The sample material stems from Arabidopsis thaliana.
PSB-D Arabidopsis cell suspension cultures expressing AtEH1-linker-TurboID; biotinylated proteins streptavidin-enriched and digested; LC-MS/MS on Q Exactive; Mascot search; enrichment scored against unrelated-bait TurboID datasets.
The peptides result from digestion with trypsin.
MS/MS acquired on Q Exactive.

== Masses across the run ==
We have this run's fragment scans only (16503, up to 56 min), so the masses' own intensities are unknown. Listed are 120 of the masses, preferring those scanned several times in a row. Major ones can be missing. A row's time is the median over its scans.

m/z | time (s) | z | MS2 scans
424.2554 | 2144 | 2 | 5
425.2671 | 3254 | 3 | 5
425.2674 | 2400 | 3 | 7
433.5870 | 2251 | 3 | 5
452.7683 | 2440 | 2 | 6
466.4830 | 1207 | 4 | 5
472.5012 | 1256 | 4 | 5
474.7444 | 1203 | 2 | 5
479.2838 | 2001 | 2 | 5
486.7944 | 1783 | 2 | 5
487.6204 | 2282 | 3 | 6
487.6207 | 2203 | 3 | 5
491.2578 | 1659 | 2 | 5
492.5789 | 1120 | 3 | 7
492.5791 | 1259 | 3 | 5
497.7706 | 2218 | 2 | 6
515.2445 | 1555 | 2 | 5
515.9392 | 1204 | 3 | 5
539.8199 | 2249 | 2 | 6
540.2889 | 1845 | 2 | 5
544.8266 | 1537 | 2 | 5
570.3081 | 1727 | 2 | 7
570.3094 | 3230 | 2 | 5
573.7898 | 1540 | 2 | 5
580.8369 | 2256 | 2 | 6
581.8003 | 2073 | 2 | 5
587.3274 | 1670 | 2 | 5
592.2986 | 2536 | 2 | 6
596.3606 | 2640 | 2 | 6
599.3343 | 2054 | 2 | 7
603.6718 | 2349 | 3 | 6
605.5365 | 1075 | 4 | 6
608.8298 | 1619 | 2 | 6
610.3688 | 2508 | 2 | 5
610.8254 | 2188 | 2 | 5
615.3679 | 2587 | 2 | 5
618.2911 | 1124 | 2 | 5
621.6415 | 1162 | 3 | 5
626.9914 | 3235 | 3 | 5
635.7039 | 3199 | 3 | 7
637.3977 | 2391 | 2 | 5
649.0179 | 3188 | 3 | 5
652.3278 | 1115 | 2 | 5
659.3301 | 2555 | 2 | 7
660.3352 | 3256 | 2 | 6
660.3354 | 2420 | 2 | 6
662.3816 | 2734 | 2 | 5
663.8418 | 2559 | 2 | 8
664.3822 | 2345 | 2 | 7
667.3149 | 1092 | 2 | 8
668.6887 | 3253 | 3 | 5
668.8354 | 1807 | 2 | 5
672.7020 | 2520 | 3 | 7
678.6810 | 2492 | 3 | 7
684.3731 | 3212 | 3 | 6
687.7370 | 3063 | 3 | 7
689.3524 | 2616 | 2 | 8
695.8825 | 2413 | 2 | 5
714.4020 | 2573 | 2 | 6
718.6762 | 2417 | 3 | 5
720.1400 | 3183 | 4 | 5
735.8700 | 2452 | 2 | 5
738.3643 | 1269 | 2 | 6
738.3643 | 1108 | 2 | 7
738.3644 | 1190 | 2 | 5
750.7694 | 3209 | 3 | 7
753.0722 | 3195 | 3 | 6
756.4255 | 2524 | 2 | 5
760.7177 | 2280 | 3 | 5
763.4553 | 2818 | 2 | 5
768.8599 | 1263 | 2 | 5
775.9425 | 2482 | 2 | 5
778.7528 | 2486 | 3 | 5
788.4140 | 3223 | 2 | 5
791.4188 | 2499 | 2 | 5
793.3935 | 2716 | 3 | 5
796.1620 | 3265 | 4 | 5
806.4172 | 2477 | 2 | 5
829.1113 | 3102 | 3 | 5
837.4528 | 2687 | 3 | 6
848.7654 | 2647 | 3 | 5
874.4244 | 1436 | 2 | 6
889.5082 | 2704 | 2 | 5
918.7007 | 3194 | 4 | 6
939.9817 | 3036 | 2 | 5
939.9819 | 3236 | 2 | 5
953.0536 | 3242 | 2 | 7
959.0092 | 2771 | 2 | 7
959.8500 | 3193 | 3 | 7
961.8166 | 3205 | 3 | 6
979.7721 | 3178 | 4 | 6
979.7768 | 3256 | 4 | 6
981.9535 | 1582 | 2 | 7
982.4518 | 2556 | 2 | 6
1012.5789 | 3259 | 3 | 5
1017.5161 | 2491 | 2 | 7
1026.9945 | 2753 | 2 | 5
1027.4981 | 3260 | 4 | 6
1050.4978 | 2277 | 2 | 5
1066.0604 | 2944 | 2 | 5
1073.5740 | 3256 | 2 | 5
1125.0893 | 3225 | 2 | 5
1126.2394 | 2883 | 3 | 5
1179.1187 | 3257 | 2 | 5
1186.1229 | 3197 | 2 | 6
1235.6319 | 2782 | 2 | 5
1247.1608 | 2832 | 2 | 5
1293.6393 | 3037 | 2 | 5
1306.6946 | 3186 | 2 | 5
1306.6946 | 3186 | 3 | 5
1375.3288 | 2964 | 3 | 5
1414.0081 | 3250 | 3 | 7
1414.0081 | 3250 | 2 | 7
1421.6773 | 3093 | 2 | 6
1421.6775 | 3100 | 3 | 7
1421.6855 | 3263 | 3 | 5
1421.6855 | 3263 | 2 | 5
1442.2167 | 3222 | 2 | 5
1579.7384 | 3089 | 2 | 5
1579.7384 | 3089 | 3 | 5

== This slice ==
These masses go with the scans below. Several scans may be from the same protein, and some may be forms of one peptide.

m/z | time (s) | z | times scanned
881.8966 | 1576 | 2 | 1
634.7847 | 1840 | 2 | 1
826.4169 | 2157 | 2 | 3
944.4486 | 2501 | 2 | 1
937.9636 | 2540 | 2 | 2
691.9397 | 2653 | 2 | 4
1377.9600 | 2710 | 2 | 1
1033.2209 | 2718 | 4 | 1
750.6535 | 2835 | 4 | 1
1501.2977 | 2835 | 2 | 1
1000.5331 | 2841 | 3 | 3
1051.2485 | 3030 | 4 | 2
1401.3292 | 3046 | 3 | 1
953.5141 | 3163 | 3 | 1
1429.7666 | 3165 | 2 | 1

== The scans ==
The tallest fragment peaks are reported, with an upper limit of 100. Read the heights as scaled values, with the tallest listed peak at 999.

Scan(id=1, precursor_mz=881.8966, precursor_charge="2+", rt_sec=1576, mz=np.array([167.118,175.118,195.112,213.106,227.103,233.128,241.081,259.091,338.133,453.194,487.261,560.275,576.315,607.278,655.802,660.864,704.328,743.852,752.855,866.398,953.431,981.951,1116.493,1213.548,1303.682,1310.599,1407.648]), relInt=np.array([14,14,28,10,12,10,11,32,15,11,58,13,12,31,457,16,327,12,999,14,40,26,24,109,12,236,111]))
Matched peaks: 175.118 [y1+ +R] | 487.261 [y4+ +PQS] | 866.398 [y7+ +YSE] | 953.431 [y8+ +S] | 1116.493 [y9+ +Y] | 1213.548 [y10+ +P] | 607.278 [y10++] | 1310.599 [y11+ +P] | 655.802 [y11++] | 1407.648 [y12+ +P] | 704.328 [y12++] | 752.855 [y13++ +P] | 259.091 [b2+ +EE] | 453.194 [b4+ +PP] | 743.852 [y13-H2O++] | 241.081 [b2-H2O+] | 338.133 [b3-H2O+] | 167.118 [internal PP-CO] | 195.112 [internal PP] | 227.103 [internal EP]
First choice: EEPPPPYSYSEPQSR
Confidence in the match: 99%
From: SH3 domain-containing protein (TASH3, F4IL68)

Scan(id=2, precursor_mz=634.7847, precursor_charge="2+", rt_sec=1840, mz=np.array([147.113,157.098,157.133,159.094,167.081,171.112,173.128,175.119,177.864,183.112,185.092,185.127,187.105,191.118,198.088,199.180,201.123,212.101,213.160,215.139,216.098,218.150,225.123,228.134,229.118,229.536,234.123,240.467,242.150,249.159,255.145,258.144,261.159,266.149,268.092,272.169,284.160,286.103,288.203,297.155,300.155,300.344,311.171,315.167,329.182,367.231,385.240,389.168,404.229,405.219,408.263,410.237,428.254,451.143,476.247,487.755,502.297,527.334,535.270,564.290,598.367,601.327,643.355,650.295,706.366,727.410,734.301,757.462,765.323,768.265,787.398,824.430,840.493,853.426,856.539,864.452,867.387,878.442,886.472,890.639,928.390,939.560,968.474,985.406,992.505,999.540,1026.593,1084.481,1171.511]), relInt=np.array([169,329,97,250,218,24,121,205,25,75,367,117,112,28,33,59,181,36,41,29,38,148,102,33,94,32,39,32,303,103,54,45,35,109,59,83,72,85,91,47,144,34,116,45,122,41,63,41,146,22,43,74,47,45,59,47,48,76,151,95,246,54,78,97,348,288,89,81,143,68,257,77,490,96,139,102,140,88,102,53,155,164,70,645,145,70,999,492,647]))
Matched peaks: 147.113 [y1+ +K] | 218.150 [y2+ +A] | 404.229 [y3+ +W] | 535.270 [y4+ +M] | 650.295 [y5+ +D] | 765.323 [y6+ +D] | 928.390 [y7+ +Y] | 985.406 [y8+ +G] | 1084.481 [y9+ +V] | 1171.511 [y10+ +S] | 185.092 [b2+ +PS] | 284.160 [b3+ +V] | 734.301 [b7+] | 201.123 [y2-NH3+] | 167.081 [b2-H2O+] | 266.149 [b3-H2O+] | 157.098 [a2+] | 451.143 [internal GYDD] | 159.094 [immonium W]
First choice: PSVGYDDMWAK
Confidence in the match: 99%
From: SH3 domain-containing protein (TASH3, F4IL68)

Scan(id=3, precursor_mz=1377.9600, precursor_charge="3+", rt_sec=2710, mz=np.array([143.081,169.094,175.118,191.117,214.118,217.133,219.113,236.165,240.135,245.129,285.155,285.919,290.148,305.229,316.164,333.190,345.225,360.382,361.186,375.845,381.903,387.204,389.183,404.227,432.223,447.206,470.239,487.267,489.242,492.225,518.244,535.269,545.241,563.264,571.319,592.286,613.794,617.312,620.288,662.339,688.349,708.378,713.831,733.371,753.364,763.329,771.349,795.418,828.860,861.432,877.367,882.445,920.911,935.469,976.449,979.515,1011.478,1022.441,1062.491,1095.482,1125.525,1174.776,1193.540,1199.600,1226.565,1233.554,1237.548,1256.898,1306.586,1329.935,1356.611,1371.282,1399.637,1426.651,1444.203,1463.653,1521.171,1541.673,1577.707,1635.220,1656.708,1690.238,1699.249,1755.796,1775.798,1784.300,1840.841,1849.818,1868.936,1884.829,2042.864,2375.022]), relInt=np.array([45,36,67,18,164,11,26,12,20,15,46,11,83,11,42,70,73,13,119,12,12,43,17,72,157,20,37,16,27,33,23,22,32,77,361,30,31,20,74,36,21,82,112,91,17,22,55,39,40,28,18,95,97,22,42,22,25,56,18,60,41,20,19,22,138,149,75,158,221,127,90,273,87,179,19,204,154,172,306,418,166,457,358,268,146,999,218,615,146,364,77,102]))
Matched peaks: 175.118 [y1+ +R] | 345.225 [y3+ +GI] | 571.319 [y5+ +PE] | 708.378 [y6+ +H] | 795.418 [y7+ +S] | 882.445 [y8+ +S] | 1011.478 [y9+ +E] | 1125.525 [y10+ +N] | 1226.565 [y11+ +T] | 613.794 [y11++] | 1426.651 [y13+ +AE] | 713.831 [y13++] | 1541.673 [y14+ +D] | 771.349 [y14++] | 1656.708 [y15+ +D] | 828.860 [y15++] | 1840.841 [y17+ +AL] | 920.911 [y17++] | 2042.864 [y19+ +SD] | 1095.482 [y20++ +F] | 2375.022 [y22+ +NA] | 1237.548 [y23++ +V] | 1463.653 [y27++] | 1521.171 [y28++ +D] | 1577.707 [y29++ +I] | 1635.220 [y30++ +D] | 1699.249 [y31++ +Q] | 1755.796 [y32++ +L] | 1784.300 [y33++ +G] | 1849.818 [y34++ +M] | 1329.935 [y37+++ +AFA] | 143.081 [b2+ +AA] | 214.118 [b3+ +A] | 361.186 [b4+ +F] | 432.223 [b5+ +A] | 563.264 [b6+ +M] | 620.288 [b7+ +G] | 733.371 [b8+ +L] | 861.432 [b9+ +Q] | 976.449 [b10+ +D] | 1690.238 [y31-H2O++] | 1775.798 [y33-NH3++] | 1884.829 [b36-NH3++] | 333.190 [a4+] | 404.227 [a5+] | 535.269 [a6+] | 592.286 [a7+] | 1371.282 [parent-H2O+++] | 191.117 [internal AF-CO] | 219.113 [internal AF] | 285.155 [internal VNA] | 290.148 [internal AAF]
First choice: AAAFAMGLQDIDESVHVNAFSDALDDAETNESSHPEGIR isolated at M+2
Confidence in the match: 99%
From: SH3 domain-containing protein (TASH3, F4IL68)

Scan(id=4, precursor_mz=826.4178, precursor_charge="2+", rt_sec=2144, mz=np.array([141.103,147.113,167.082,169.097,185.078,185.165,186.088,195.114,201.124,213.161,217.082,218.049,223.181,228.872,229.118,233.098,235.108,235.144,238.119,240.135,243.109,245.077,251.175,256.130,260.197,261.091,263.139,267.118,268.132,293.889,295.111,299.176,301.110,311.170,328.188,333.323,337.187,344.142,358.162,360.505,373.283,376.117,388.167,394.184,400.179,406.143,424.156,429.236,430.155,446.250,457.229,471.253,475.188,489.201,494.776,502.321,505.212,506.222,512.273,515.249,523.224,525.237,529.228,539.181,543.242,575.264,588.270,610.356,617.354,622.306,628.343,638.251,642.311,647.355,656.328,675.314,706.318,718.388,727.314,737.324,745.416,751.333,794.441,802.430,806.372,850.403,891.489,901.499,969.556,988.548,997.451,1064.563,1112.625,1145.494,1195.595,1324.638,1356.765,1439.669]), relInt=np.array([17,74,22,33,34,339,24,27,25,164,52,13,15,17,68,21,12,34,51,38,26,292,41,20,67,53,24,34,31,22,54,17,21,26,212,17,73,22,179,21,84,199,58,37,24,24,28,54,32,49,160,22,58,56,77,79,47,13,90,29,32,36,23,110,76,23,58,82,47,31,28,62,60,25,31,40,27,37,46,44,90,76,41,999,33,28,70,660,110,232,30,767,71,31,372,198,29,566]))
Matched peaks: 147.113 [y1+ +K] | 260.197 [y2+ +I] | 373.283 [y3+ +L] | 502.321 [y4+ +E] | 617.354 [y5+ +D] | 745.416 [y6+ +Q] | 802.430 [y7+ +G] | 901.499 [y8+ +V] | 1064.563 [y9+ +Y] | 1195.595 [y10+ +M] | 1324.638 [y11+ +E] | 1439.669 [y12+ +D] | 213.161 [b2+ +VL] | 328.188 [b3+ +D] | 457.229 [b4+ +E] | 588.270 [b5+ +M] | 751.333 [b6+ +Y] | 850.403 [b7+ +V] | 185.165 [a2+] | 429.236 [a4+] | 186.088 [internal GQ] | 201.124 [internal LD-CO] | 217.082 [internal DE-CO] | 229.118 [internal LD] | 235.144 [internal YV-CO] | 245.077 [internal DE] | 261.091 [internal EM] | 263.139 [internal YV] | 267.118 [internal MY-CO] | 295.111 [internal MY] | 358.162 [internal LDE] | 376.117 [internal DEM] | 406.143 [internal EMY-H2O] | 424.156 [internal EMY] | 430.155 [internal GQDE] | 489.201 [internal LDEM] | 523.224 [internal EMYV] | 539.181 [internal DEMY]
First choice: VLDEMYVGQDELIK
Confidence in the match: 99%
From: SH3 domain-containing protein (TASH3, F4IL68)

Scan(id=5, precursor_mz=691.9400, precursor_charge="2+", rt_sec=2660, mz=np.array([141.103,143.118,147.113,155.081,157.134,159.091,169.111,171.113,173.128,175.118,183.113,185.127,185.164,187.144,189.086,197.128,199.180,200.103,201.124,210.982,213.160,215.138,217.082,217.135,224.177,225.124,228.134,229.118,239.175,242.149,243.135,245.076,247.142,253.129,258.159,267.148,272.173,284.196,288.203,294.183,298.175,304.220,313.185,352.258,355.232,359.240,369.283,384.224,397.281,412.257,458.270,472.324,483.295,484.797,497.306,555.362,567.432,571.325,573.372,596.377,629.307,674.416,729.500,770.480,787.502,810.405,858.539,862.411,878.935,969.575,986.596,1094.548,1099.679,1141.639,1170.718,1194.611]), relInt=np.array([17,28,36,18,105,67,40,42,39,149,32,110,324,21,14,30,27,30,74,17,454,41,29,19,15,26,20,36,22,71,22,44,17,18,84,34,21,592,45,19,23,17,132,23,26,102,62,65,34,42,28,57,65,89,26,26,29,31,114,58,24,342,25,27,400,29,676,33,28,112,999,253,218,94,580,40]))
Matched peaks: 175.118 [y1+ +R] | 288.203 [y2+ +I] | 359.240 [y3+ +A] | 472.324 [y4+ +I] | 573.372 [y5+ +T] | 674.416 [y6+ +T] | 787.502 [y7+ +L] | 858.539 [y8+ +A] | 986.596 [y9+ +Q] | 1099.679 [y10+ +I] | 1170.718 [y11+ +A] | 213.160 [b2+ +IV] | 284.196 [b3+ +A] | 397.281 [b4+ +I] | 596.377 [b6+ +QA] | 555.362 [y5-H2O+] | 770.480 [y7-NH3+] | 969.575 [y9-NH3+] | 484.797 [y9-H2O++] | 185.164 [a2+] | 369.283 [a4+] | 143.118 [internal VA-CO] | 157.134 [internal AI-CO] | 171.113 [internal VA] | 185.127 [internal AI] | 187.144 [internal LT-CO] | 197.128 [internal LT-H2O] | 200.103 [internal QA] | 215.138 [internal LT] | 242.149 [internal IQ] | 313.185 [internal AIQ] | 384.224 [internal AIQA] | 412.257 [internal VAIQ]
First choice: IVAIQALTTIAIR
Confidence in the match: 99%
From: SH3 domain-containing protein (TASH3, F4IL68)

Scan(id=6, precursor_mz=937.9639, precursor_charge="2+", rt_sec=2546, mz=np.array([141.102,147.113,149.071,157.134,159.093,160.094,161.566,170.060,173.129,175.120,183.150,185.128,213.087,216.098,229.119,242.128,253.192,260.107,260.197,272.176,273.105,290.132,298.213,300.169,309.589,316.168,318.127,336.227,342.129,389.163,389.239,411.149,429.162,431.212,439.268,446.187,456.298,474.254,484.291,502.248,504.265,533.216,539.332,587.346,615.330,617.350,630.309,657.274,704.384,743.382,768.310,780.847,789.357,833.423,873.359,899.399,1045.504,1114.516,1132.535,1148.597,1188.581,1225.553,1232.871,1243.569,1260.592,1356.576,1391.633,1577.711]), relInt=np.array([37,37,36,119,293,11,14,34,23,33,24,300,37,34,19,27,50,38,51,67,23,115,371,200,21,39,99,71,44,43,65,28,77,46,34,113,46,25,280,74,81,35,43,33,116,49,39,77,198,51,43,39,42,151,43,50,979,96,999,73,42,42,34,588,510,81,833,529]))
Matched peaks: 147.113 [y1+ +K] | 260.197 [y2+ +L] | 389.239 [y3+ +E] | 504.265 [y4+ +D] | 617.350 [y5+ +L] | 704.384 [y6+ +S] | 833.423 [y7+ +E] | 1045.504 [y9+ +PD] | 1132.535 [y10+ +S] | 1260.592 [y11+ +Q] | 1391.633 [y12+ +M] | 1577.711 [y13+ +W] | 789.357 [y13++] | 185.128 [b2+ +AL] | 298.213 [b3+ +I] | 484.291 [b4+ +W] | 615.330 [b5+ +M] | 1114.516 [y10-H2O+] | 1243.569 [y11-NH3+] | 780.847 [y13-NH3++] | 157.134 [a2+] | 456.298 [a4+] | 213.087 [internal PD] | 216.098 [internal QS] | 229.119 [internal LD] | 260.107 [internal MQ] | 272.176 [internal IW-CO] | 290.132 [internal WM-CO] | 300.169 [internal IW] | 318.127 [internal WM] | 342.129 [internal PDE] | 429.162 [internal SPDE] | 431.212 [internal IWM] | 446.187 [internal WMQ] | 533.216 [internal WMQS] | 657.274 [internal PDESLD] | 159.093 [immonium W]
First choice: ALIWMQSPDESLDELK
Confidence in the match: 99%
From: SH3 domain-containing protein (TASH3, F4IL68)

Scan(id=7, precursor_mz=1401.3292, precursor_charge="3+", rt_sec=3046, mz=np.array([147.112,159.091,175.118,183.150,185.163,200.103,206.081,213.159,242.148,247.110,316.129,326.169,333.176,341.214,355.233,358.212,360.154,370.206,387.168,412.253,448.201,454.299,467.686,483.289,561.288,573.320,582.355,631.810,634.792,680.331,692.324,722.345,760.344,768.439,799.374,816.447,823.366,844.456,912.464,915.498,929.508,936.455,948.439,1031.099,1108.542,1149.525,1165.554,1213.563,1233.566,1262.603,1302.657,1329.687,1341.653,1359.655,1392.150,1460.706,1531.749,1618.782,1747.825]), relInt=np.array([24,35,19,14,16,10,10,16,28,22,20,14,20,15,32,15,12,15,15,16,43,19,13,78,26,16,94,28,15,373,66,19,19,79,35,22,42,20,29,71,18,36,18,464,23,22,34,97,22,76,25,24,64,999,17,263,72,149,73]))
Matched peaks: 147.112 [y1+ +K] | 333.176 [y3+ +AD] | 448.201 [y4+ +D] | 561.288 [y5+ +L] | 692.324 [y6+ +M] | 823.366 [y7+ +M] | 936.455 [y8+ +L] | 1108.542 [y10+ +TA] | 1165.554 [y11+ +G] | 1262.603 [y12+ +P] | 631.810 [y12++] | 1359.655 [y13+ +P] | 680.331 [y13++] | 1460.706 [y14+ +T] | 1531.749 [y15+ +A] | 1618.782 [y16+ +S] | 1747.825 [y17+ +E] | 213.159 [b2+ +LV] | 341.214 [b3+ +Q] | 412.253 [b4+ +A] | 483.289 [b5+ +A] | 582.355 [b6+ +V] | 768.439 [b7+ +W] | 915.498 [b8+ +F] | 1341.653 [y13-H2O+] | 722.345 [y14-NH3++] | 185.163 [a2+] | 200.103 [internal QA] | 242.148 [internal AAV] | 316.129 [internal WE] | 370.206 [internal VQAA] | 159.091 [immonium W]
First choice: LVQAAVWFLGENANYAASEYAWESATPPGTALMMLDADK
Confidence in the match: 99%
From: SH3 domain-containing protein (TASH3, F4IL68)

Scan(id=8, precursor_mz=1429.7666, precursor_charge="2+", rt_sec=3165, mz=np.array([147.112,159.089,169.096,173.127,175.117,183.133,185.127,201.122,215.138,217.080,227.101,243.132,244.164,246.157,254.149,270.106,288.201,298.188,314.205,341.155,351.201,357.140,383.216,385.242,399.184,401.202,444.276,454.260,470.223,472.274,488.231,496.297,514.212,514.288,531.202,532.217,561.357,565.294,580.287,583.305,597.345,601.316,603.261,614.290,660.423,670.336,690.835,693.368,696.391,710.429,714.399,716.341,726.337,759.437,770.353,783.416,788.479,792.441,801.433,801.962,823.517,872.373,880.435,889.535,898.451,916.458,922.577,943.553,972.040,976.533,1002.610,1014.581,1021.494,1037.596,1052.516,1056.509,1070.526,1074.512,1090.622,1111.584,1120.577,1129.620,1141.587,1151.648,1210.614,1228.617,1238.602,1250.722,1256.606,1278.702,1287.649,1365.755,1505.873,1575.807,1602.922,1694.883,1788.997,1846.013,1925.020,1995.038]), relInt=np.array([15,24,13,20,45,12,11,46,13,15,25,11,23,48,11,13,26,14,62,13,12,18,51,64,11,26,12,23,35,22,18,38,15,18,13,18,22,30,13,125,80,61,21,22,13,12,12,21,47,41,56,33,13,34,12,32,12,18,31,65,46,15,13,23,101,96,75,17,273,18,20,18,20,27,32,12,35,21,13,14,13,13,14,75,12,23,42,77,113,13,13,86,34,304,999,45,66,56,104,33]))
Matched peaks: 175.117 [y1+ +R] | 246.157 [y2+ +A] | 383.216 [y3+ +H] | 496.297 [y4+ +L] | 597.345 [y5+ +T] | 710.429 [y6+ +L] | 823.517 [y7+ +L] | 922.577 [y8+ +V] | 1037.596 [y9+ +D] | 1151.648 [y10+ +N] | 1250.722 [y11+ +V] | 1505.873 [y14+ +AAL] | 1602.922 [y15+ +P] | 801.962 [y15++] | 1788.997 [y16+ +W] | 1846.013 [y17+ +G] | 972.040 [y18++ +P] | 1129.620 [y21++ +LSD] | 201.122 [b2+ +SI] | 314.205 [b3+ +I] | 385.242 [b4+ +A] | 472.274 [b5+ +S] | 601.316 [b6+ +E] | 714.399 [b7+ +L] | 801.433 [b8+ +S] | 916.458 [b9+ +D] | 1070.526 [b11+ +PG] | 1256.606 [b12+ +W] | 454.260 [b5-H2O+] | 583.305 [b6-H2O+] | 696.391 [b7-H2O+] | 783.416 [b8-H2O+] | 898.451 [b9-H2O+] | 1052.516 [b11-H2O+] | 1238.602 [b12-H2O+] | 173.127 [a2+] | 444.276 [a5+] | 1228.617 [a12+] | 169.096 [internal PA] | 185.127 [internal IA] | 215.138 [internal LT] | 217.080 [internal SE] | 243.132 [internal EL] | 270.106 [internal DPG] | 357.140 [internal SDPG] | 401.202 [internal IASE] | 580.287 [internal PGWPAA] | 159.089 [immonium W]
First choice: SIIASELSDPGWPAALVNDVLLTLHAR
Confidence in the match: 99%
From: SH3 domain-containing protein (TASH3, F4IL68)

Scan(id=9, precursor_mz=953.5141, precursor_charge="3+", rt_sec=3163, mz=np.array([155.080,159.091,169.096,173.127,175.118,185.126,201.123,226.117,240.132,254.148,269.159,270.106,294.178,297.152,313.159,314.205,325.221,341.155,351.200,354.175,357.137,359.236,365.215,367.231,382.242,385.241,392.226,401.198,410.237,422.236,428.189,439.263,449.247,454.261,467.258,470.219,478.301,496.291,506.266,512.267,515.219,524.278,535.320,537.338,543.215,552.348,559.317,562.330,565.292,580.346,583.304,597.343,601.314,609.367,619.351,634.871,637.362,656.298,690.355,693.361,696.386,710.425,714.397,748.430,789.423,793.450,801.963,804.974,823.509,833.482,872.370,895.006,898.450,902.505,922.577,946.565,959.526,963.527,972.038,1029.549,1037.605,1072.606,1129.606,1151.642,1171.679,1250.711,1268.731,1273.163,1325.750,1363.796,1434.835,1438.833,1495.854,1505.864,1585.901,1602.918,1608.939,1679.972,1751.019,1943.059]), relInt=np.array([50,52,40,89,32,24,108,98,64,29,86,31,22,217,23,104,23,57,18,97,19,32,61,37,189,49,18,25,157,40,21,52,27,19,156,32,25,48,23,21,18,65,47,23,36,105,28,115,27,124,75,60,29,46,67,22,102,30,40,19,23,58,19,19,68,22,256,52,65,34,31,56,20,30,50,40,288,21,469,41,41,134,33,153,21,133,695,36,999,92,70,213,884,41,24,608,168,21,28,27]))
The same neutral mass as scan 8, at another charge and at about the same time. The peaks in common include that scan's y9+, y10+, y11+, y14+, y15+, y15++, y18++ and y21++.
Matched peaks: 175.118 [y1+ +R] | 496.291 [y4+ +LHA] | 597.343 [y5+ +T] | 710.425 [y6+ +L] | 823.509 [y7+ +L] | 922.577 [y8+ +V] | 1037.605 [y9+ +D] | 1151.642 [y10+ +N] | 1250.711 [y11+ +V] | 1363.796 [y12+ +L] | 1434.835 [y13+ +A] | 1505.864 [y14+ +A] | 1602.918 [y15+ +P] | 801.963 [y15++] | 895.006 [y16++ +W] | 1943.059 [y18+ +PG] | 972.038 [y18++] | 1029.549 [y19++ +D] | 1129.606 [y21++ +LS] | 1273.163 [y24++ +ASE] | 201.123 [b2+ +SI] | 314.205 [b3+ +I] | 385.241 [b4+ +A] | 601.314 [b6+ +SE] | 714.397 [b7+ +L] | 1585.901 [y15-NH3+] | 793.450 [y15-NH3++] | 963.527 [y18-NH3++] | 367.231 [b4-H2O+] | 454.261 [b5-H2O+] | 583.304 [b6-H2O+] | 696.386 [b7-H2O+] | 898.450 [b9-H2O+] | 173.127 [a2+] | 240.132 [internal PAA] | 270.106 [internal DPG] | 341.155 [internal PGW] | 357.137 [internal SDPG] | 401.198 [internal IASE] | 159.091 [immonium W]
First choice: SIIASELSDPGWPAALVNDVLLTLHAR
Confidence in the match: 99%
From: SH3 domain-containing protein (TASH3, F4IL68)

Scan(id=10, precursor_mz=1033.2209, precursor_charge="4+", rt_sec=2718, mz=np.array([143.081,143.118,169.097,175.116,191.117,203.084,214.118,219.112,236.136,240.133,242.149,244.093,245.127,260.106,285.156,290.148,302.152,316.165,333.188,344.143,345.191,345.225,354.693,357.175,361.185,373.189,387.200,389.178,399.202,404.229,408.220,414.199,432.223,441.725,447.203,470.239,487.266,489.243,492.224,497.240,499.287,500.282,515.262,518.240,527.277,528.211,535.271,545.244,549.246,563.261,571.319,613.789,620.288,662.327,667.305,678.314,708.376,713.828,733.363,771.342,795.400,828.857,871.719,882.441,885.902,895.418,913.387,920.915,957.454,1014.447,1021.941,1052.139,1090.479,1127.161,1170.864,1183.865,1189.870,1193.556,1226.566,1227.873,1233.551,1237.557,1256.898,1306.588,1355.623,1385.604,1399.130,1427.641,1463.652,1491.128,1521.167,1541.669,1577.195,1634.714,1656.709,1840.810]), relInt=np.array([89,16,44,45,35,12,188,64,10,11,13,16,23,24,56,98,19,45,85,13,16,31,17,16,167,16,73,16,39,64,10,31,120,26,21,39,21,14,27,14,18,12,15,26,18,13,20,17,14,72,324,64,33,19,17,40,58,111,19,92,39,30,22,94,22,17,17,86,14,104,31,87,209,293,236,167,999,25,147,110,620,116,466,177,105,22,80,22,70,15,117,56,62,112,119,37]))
Matched peaks: 175.116 [y1+ +R] | 345.225 [y3+ +GI] | 571.319 [y5+ +PE] | 708.376 [y6+ +H] | 354.693 [y6++] | 795.400 [y7+ +S] | 882.441 [y8+ +S] | 441.725 [y8++] | 1226.566 [y11+ +TNE] | 613.789 [y11++] | 1355.623 [y12+ +E] | 678.314 [y12++] | 713.828 [y13++ +A] | 1541.669 [y14+ +D] | 771.342 [y14++] | 1656.709 [y15+ +D] | 828.857 [y15++] | 1840.810 [y17+ +AL] | 920.915 [y17++] | 1021.941 [y19++ +SD] | 1237.557 [y23++] | 1399.130 [y26++ +SVH] | 1463.652 [y27++ +E] | 1521.167 [y28++ +D] | 1014.447 [y28+++] | 1052.139 [y29+++ +I] | 1090.479 [y30+++ +D] | 1170.864 [y32+++ +LQ] | 1189.870 [y33+++ +G] | 1233.551 [y34+++ +M] | 143.081 [b2+ +AA] | 214.118 [b3+ +A] | 361.185 [b4+ +F] | 432.223 [b5+ +A] | 563.261 [b6+ +M] | 620.288 [b7+ +G] | 733.363 [b8+ +L] | 497.240 [y9-H2O++] | 545.244 [b6-H2O+] | 333.188 [a4+] | 404.229 [a5+] | 535.271 [a6+] | 191.117 [internal AF-CO] | 203.084 [internal AM] | 219.112 [internal AF] | 242.149 [internal LQ] | 244.093 [internal QD] | 260.106 [internal AMG] | 285.156 [internal VNA] | 290.148 [internal AAF] | 302.152 [internal MGL] | 344.143 [internal DID] | 357.175 [internal LQD] | 373.189 [internal AMGL] | 414.199 [internal GLQD]
First choice: AAAFAMGLQDIDESVHVNAFSDALDDAETNESSHPEGIR
Confidence in the match: 99%
From: SH3 domain-containing protein (TASH3, F4IL68)

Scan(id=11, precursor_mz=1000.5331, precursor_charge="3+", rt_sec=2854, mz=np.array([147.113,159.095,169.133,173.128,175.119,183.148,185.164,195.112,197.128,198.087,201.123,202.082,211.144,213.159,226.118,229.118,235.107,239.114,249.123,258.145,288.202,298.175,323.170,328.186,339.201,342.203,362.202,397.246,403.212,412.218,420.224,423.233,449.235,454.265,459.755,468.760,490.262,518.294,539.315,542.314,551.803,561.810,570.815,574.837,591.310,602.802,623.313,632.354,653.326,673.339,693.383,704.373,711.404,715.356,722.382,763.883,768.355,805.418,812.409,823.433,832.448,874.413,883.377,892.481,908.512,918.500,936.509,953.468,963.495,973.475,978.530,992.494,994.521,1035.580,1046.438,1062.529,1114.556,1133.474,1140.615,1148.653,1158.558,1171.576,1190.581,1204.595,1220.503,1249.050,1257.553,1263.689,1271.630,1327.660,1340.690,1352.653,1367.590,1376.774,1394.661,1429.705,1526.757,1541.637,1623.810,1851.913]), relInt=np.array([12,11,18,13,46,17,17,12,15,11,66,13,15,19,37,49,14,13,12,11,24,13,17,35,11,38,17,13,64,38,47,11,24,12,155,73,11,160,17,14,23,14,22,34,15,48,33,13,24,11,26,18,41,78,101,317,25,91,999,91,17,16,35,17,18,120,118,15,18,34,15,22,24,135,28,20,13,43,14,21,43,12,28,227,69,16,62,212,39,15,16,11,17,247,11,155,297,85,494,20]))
Matched peaks: 175.119 [y1+ +R] | 490.262 [y4+ +SID] | 591.310 [y5+ +T] | 832.448 [y8+ +AGL] | 963.495 [y9+ +M] | 1204.595 [y12+ +PGS] | 602.802 [y12++] | 1429.705 [y14+ +PQ] | 715.356 [y14++] | 1526.757 [y15+ +P] | 763.883 [y15++] | 1623.810 [y16+ +P] | 812.409 [y16++] | 1851.913 [y18+ +DL] | 239.114 [b2+ +HT] | 423.233 [b4+ +AL] | 623.313 [b6+ +EA] | 722.382 [b7+ +V] | 823.433 [b8+ +T] | 412.218 [b8++] | 936.509 [b9+ +I] | 468.760 [b9++] | 1035.580 [b10+ +V] | 518.294 [b10++] | 574.837 [b11++ +L] | 1263.689 [b12+ +D] | 632.354 [b12++] | 1376.774 [b13+ +L] | 704.373 [b7-H2O+] | 805.418 [b8-H2O+] | 403.212 [b8-H2O++] | 918.500 [b9-H2O+] | 459.755 [b9-H2O++] | 908.512 [a9+] | 994.521 [parent-H2O+++] | 173.128 [internal VT-CO] | 183.148 [internal LP-CO] | 185.164 [internal IV-CO] | 195.112 [internal PP] | 201.123 [internal VT] | 211.144 [internal LP] | 213.159 [internal IV] | 226.118 [internal PQ] | 229.118 [internal LD] | 323.170 [internal PPQ] | 328.186 [internal VLD] | 342.203 [internal LDL] | 420.224 [internal PPPQ]
First choice: HTALEAVTIVLDLPPPQPGSMAGLTSIDR
Confidence in the match: 99%
From: SH3 domain-containing protein (TASH3, F4IL68)

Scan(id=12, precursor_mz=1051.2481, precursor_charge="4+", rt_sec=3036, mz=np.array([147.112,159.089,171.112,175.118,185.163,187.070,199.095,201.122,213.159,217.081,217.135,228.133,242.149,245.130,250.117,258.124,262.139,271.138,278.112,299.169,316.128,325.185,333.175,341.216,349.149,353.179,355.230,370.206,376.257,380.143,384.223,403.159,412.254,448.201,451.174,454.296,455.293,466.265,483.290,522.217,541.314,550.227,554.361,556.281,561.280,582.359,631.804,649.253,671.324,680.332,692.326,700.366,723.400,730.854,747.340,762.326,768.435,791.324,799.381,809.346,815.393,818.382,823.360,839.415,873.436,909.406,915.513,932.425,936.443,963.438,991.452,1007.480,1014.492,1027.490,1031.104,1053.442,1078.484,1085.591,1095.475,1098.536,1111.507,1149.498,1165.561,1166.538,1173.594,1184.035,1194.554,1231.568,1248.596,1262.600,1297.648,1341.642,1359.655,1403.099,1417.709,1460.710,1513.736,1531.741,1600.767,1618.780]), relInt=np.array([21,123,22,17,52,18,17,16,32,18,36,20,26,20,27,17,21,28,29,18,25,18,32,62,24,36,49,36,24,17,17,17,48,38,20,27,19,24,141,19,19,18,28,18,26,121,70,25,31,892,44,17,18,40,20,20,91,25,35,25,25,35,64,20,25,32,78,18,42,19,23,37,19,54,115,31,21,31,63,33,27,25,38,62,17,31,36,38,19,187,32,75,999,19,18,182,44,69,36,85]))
Same neutral mass as scan 7, at another charge and at about the same time. The peaks in common include that scan's y11+, y12+, y12++, y13+, y13++, y14+, y15+ and y16+.
Matched peaks: 147.112 [y1+ +K] | 262.139 [y2+ +D] | 333.175 [y3+ +A] | 448.201 [y4+ +D] | 561.280 [y5+ +L] | 692.326 [y6+ +M] | 823.360 [y7+ +M] | 936.443 [y8+ +L] | 1007.480 [y9+ +A] | 1165.561 [y11+ +GT] | 1262.600 [y12+ +P] | 631.804 [y12++] | 1359.655 [y13+ +P] | 680.332 [y13++] | 1460.710 [y14+ +T] | 730.854 [y14++] | 1531.741 [y15+ +A] | 1618.780 [y16+ +S] | 213.159 [b2+ +LV] | 341.216 [b3+ +Q] | 412.254 [b4+ +A] | 483.290 [b5+ +A] | 582.359 [b6+ +V] | 768.435 [b7+ +W] | 915.513 [b8+ +F] | 1341.642 [y13-H2O+] | 671.324 [y13-H2O++] | 1513.736 [y15-H2O+] | 1600.767 [y16-H2O+] | 1184.035 [y22-NH3++] | 466.265 [b5-NH3+] | 185.163 [a2+] | 455.293 [a5+] | 554.361 [a6+] | 171.112 [internal AV] | 187.070 [internal GE] | 217.081 [internal SE] | 217.135 [internal LM-CO] | 228.133 [internal VQ] | 242.149 [internal AAV] | 245.130 [internal LM] | 250.117 [internal NY-CO] | 258.124 [internal AW] | 271.138 [internal QAA] | 278.112 [internal NY] | 299.169 [internal VQA] | 316.128 [internal WE] | 349.149 [internal ANY] | 353.179 [internal TPPG] | 370.206 [internal VQAA] | 380.143 [internal SEY] | 403.159 [internal WES] | 550.227 [internal EYAW] | 159.089 [immonium W]
First choice: LVQAAVWFLGENANYAASEYAWESATPPGTALMMLDADK
Confidence in the match: 99%
From: SH3 domain-containing protein (TASH3, F4IL68)

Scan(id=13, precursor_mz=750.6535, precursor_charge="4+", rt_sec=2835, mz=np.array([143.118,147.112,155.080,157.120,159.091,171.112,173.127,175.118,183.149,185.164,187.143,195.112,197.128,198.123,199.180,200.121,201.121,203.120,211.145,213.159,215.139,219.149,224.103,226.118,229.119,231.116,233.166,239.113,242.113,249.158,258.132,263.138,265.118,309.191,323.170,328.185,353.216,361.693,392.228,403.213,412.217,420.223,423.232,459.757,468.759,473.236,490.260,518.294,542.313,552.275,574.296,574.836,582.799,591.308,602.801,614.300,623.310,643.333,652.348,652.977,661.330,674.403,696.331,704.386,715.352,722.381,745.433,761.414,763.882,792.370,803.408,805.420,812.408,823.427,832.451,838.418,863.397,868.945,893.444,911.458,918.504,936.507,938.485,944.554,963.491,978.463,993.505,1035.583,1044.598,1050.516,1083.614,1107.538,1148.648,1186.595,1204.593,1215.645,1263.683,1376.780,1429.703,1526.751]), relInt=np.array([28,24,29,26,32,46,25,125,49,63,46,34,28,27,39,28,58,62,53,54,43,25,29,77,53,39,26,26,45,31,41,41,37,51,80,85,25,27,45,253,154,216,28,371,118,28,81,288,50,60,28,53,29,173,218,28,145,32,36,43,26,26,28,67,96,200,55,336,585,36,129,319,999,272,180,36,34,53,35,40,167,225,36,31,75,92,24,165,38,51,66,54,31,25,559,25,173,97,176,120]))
The same neutral mass as scan 11, at another charge and at about the same time. Recurring here: scan 11's y9+, y12+, y12++, y14+, y14++, y15+, y15++ and y16++.
Matched peaks: 175.118 [y1+ +R] | 490.260 [y4+ +SID] | 591.308 [y5+ +T] | 704.386 [y6+ +L] | 761.414 [y7+ +G] | 832.451 [y8+ +A] | 963.491 [y9+ +M] | 1050.516 [y10+ +S] | 1107.538 [y11+ +G] | 1204.593 [y12+ +P] | 602.801 [y12++] | 1429.703 [y14+ +PQ] | 715.352 [y14++] | 1526.751 [y15+ +P] | 763.882 [y15++] | 812.408 [y16++ +P] | 868.945 [y17++ +L] | 239.113 [b2+ +HT] | 423.232 [b4+ +AL] | 552.275 [b5+ +E] | 623.310 [b6+ +A] | 722.381 [b7+ +V] | 361.693 [b7++] | 823.427 [b8+ +T] | 412.217 [b8++] | 936.507 [b9+ +I] | 468.759 [b9++] | 1035.583 [b10+ +V] | 518.294 [b10++] | 1148.648 [b11+ +L] | 574.836 [b11++] | 1263.683 [b12+ +D] | 1376.780 [b13+ +L] | 473.236 [y4-NH3+] | 1186.595 [y12-H2O+] | 803.408 [y16-H2O++] | 1215.645 [y24-H2O++] | 805.420 [b8-H2O+] | 403.213 [b8-H2O++] | 918.504 [b9-H2O+] | 459.757 [b9-H2O++] | 143.118 [internal AV-CO] | 155.080 [internal PG] | 171.112 [internal AV] | 173.127 [internal VT-CO] | 183.149 [internal LP-CO] | 185.164 [internal IV-CO] | 187.143 [internal TI-CO] | 195.112 [internal PP] | 197.128 [internal TI-H2O] | 198.123 [internal PQ-CO] | 201.121 [internal VT] | 211.145 [internal LP] | 213.159 [internal IV] | 215.139 [internal TI] | 224.103 [internal PGS-H2O] | 226.118 [internal PQ] | 229.119 [internal LD] | 242.113 [internal PGS] | 323.170 [internal PPQ] | 328.185 [internal VLD] | 420.223 [internal PPPQ] | 574.296 [internal PPPQPG]
First choice: HTALEAVTIVLDLPPPQPGSMAGLTSIDR
Confidence in the match: 99%
From: SH3 domain-containing protein (TASH3, F4IL68)

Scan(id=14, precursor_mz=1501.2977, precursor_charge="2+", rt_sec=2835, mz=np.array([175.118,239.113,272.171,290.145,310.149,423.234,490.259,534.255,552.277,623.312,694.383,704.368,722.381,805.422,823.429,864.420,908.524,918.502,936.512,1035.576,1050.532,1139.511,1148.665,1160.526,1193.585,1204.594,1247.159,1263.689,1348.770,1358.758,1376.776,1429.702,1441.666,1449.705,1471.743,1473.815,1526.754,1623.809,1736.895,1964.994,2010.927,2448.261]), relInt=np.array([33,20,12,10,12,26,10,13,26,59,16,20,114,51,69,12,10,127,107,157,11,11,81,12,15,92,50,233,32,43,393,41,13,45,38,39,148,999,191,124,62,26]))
Matched peaks: 175.118 [y1+ +R] | 290.145 [y2+ +D] | 490.259 [y4+ +SI] | 1204.594 [y12+] | 1429.702 [y14+ +PQ] | 1526.754 [y15+ +P] | 1623.809 [y16+ +P] | 1736.895 [y17+ +L] | 1964.994 [y19+ +LD] | 239.113 [b2+ +HT] | 310.149 [b3+ +A] | 423.234 [b4+ +L] | 552.277 [b5+ +E] | 623.312 [b6+ +A] | 722.381 [b7+ +V] | 823.429 [b8+ +T] | 936.512 [b9+ +I] | 1035.576 [b10+ +V] | 1148.665 [b11+ +L] | 1263.689 [b12+ +D] | 1376.776 [b13+ +L] | 1473.815 [b14+ +P] | 704.368 [b7-H2O+] | 805.422 [b8-H2O+] | 918.502 [b9-H2O+] | 1358.758 [b13-H2O+] | 1247.159 [b25-NH3++] | 694.383 [a7+] | 1348.770 [a13+]
First choice: HTALEAVTIVLDLPPPQPGSMAGLTSIDR isolated at M+2
Confidence in the match: 99%
From: SH3 domain-containing protein (TASH3, F4IL68)

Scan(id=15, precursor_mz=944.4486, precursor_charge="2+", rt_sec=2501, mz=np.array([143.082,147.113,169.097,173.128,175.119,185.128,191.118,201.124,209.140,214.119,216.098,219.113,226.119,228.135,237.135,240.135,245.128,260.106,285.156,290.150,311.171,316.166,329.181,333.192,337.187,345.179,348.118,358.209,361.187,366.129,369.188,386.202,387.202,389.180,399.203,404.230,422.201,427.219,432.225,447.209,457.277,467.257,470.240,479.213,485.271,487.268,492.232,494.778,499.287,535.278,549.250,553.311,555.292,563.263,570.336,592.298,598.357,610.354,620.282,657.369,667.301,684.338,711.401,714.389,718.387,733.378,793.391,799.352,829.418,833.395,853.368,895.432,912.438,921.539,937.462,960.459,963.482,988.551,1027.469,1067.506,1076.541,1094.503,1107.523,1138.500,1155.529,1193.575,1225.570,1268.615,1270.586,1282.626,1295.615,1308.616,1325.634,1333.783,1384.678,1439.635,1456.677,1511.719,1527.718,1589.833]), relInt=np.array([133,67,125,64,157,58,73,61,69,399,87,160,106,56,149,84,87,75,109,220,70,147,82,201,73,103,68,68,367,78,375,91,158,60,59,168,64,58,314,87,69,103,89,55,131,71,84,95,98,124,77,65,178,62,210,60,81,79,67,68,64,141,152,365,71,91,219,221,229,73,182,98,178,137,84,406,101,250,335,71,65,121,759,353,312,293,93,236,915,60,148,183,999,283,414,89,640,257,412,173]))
Relative to scan 10, this peptide measures about 2241.97 Da lighter. Recurring here: that scan's b2+, b3+, b4+, b5+, b6+, b7+ and b8+.
Matched peaks: 369.188 [y3+ +HVN] | 555.292 [y5+ +SV] | 684.338 [y6+ +E] | 799.352 [y7+ +D] | 912.438 [y8+ +I] | 1027.469 [y9+ +D] | 1155.529 [y10+ +Q] | 1268.615 [y11+ +L] | 1325.634 [y12+ +G] | 1456.677 [y13+ +M] | 1527.718 [y14+ +A] | 143.082 [b2+ +AA] | 214.119 [b3+ +A] | 361.187 [b4+ +F] | 432.225 [b5+ +A] | 563.263 [b6+ +M] | 620.282 [b7+ +G] | 733.378 [b8+ +L] | 667.301 [y6-NH3+] | 1138.500 [y10-NH3+] | 1308.616 [y12-NH3+] | 1439.635 [y13-NH3+] | 333.192 [a4+] | 404.230 [a5+] | 260.106 [internal AMG] | 290.150 [internal AAF]
First choice: AAAFAMGLQDIDESVHVN
Confidence in the match: 99%
From: SH3 domain-containing protein (TASH3, F4IL68)

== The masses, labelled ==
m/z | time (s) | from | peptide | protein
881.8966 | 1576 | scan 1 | EEPPPPYSYSEPQSR | TASH3
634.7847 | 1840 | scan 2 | PSVGYDDMWAK | TASH3
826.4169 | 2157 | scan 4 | VLDEMYVGQDELIK | TASH3
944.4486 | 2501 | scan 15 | AAAFAMGLQDIDESVHVN | TASH3
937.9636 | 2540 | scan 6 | ALIWMQSPDESLDELK | TASH3
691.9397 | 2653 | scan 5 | IVAIQALTTIAIR | TASH3
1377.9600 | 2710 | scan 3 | AAAFAMGLQDIDESVHVNAFSDALDDAETNESSHPEGIR isolated at M+2 | TASH3
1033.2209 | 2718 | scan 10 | AAAFAMGLQDIDESVHVNAFSDALDDAETNESSHPEGIR | TASH3
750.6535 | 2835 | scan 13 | HTALEAVTIVLDLPPPQPGSMAGLTSIDR | TASH3
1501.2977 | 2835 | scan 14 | HTALEAVTIVLDLPPPQPGSMAGLTSIDR isolated at M+2 | TASH3
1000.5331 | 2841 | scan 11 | HTALEAVTIVLDLPPPQPGSMAGLTSIDR | TASH3
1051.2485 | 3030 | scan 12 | LVQAAVWFLGENANYAASEYAWESATPPGTALMMLDADK | TASH3
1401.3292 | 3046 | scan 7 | LVQAAVWFLGENANYAASEYAWESATPPGTALMMLDADK | TASH3
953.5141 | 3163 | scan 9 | SIIASELSDPGWPAALVNDVLLTLHAR | TASH3
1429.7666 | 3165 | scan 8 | SIIASELSDPGWPAALVNDVLLTLHAR | TASH3

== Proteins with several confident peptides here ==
- Scans 1, 2, 3, 4, 5, 6, 7, 8, 9, 10, 11, 12, 13, 14 and 15: 10 peptides of SH3 domain-containing protein (TASH3, F4IL68). These scans cover residues 501-539, 583-625, 673-701, 716-754, 786-798, 851-864, 1013-1023 and 1096-1110 of its 1198 residues.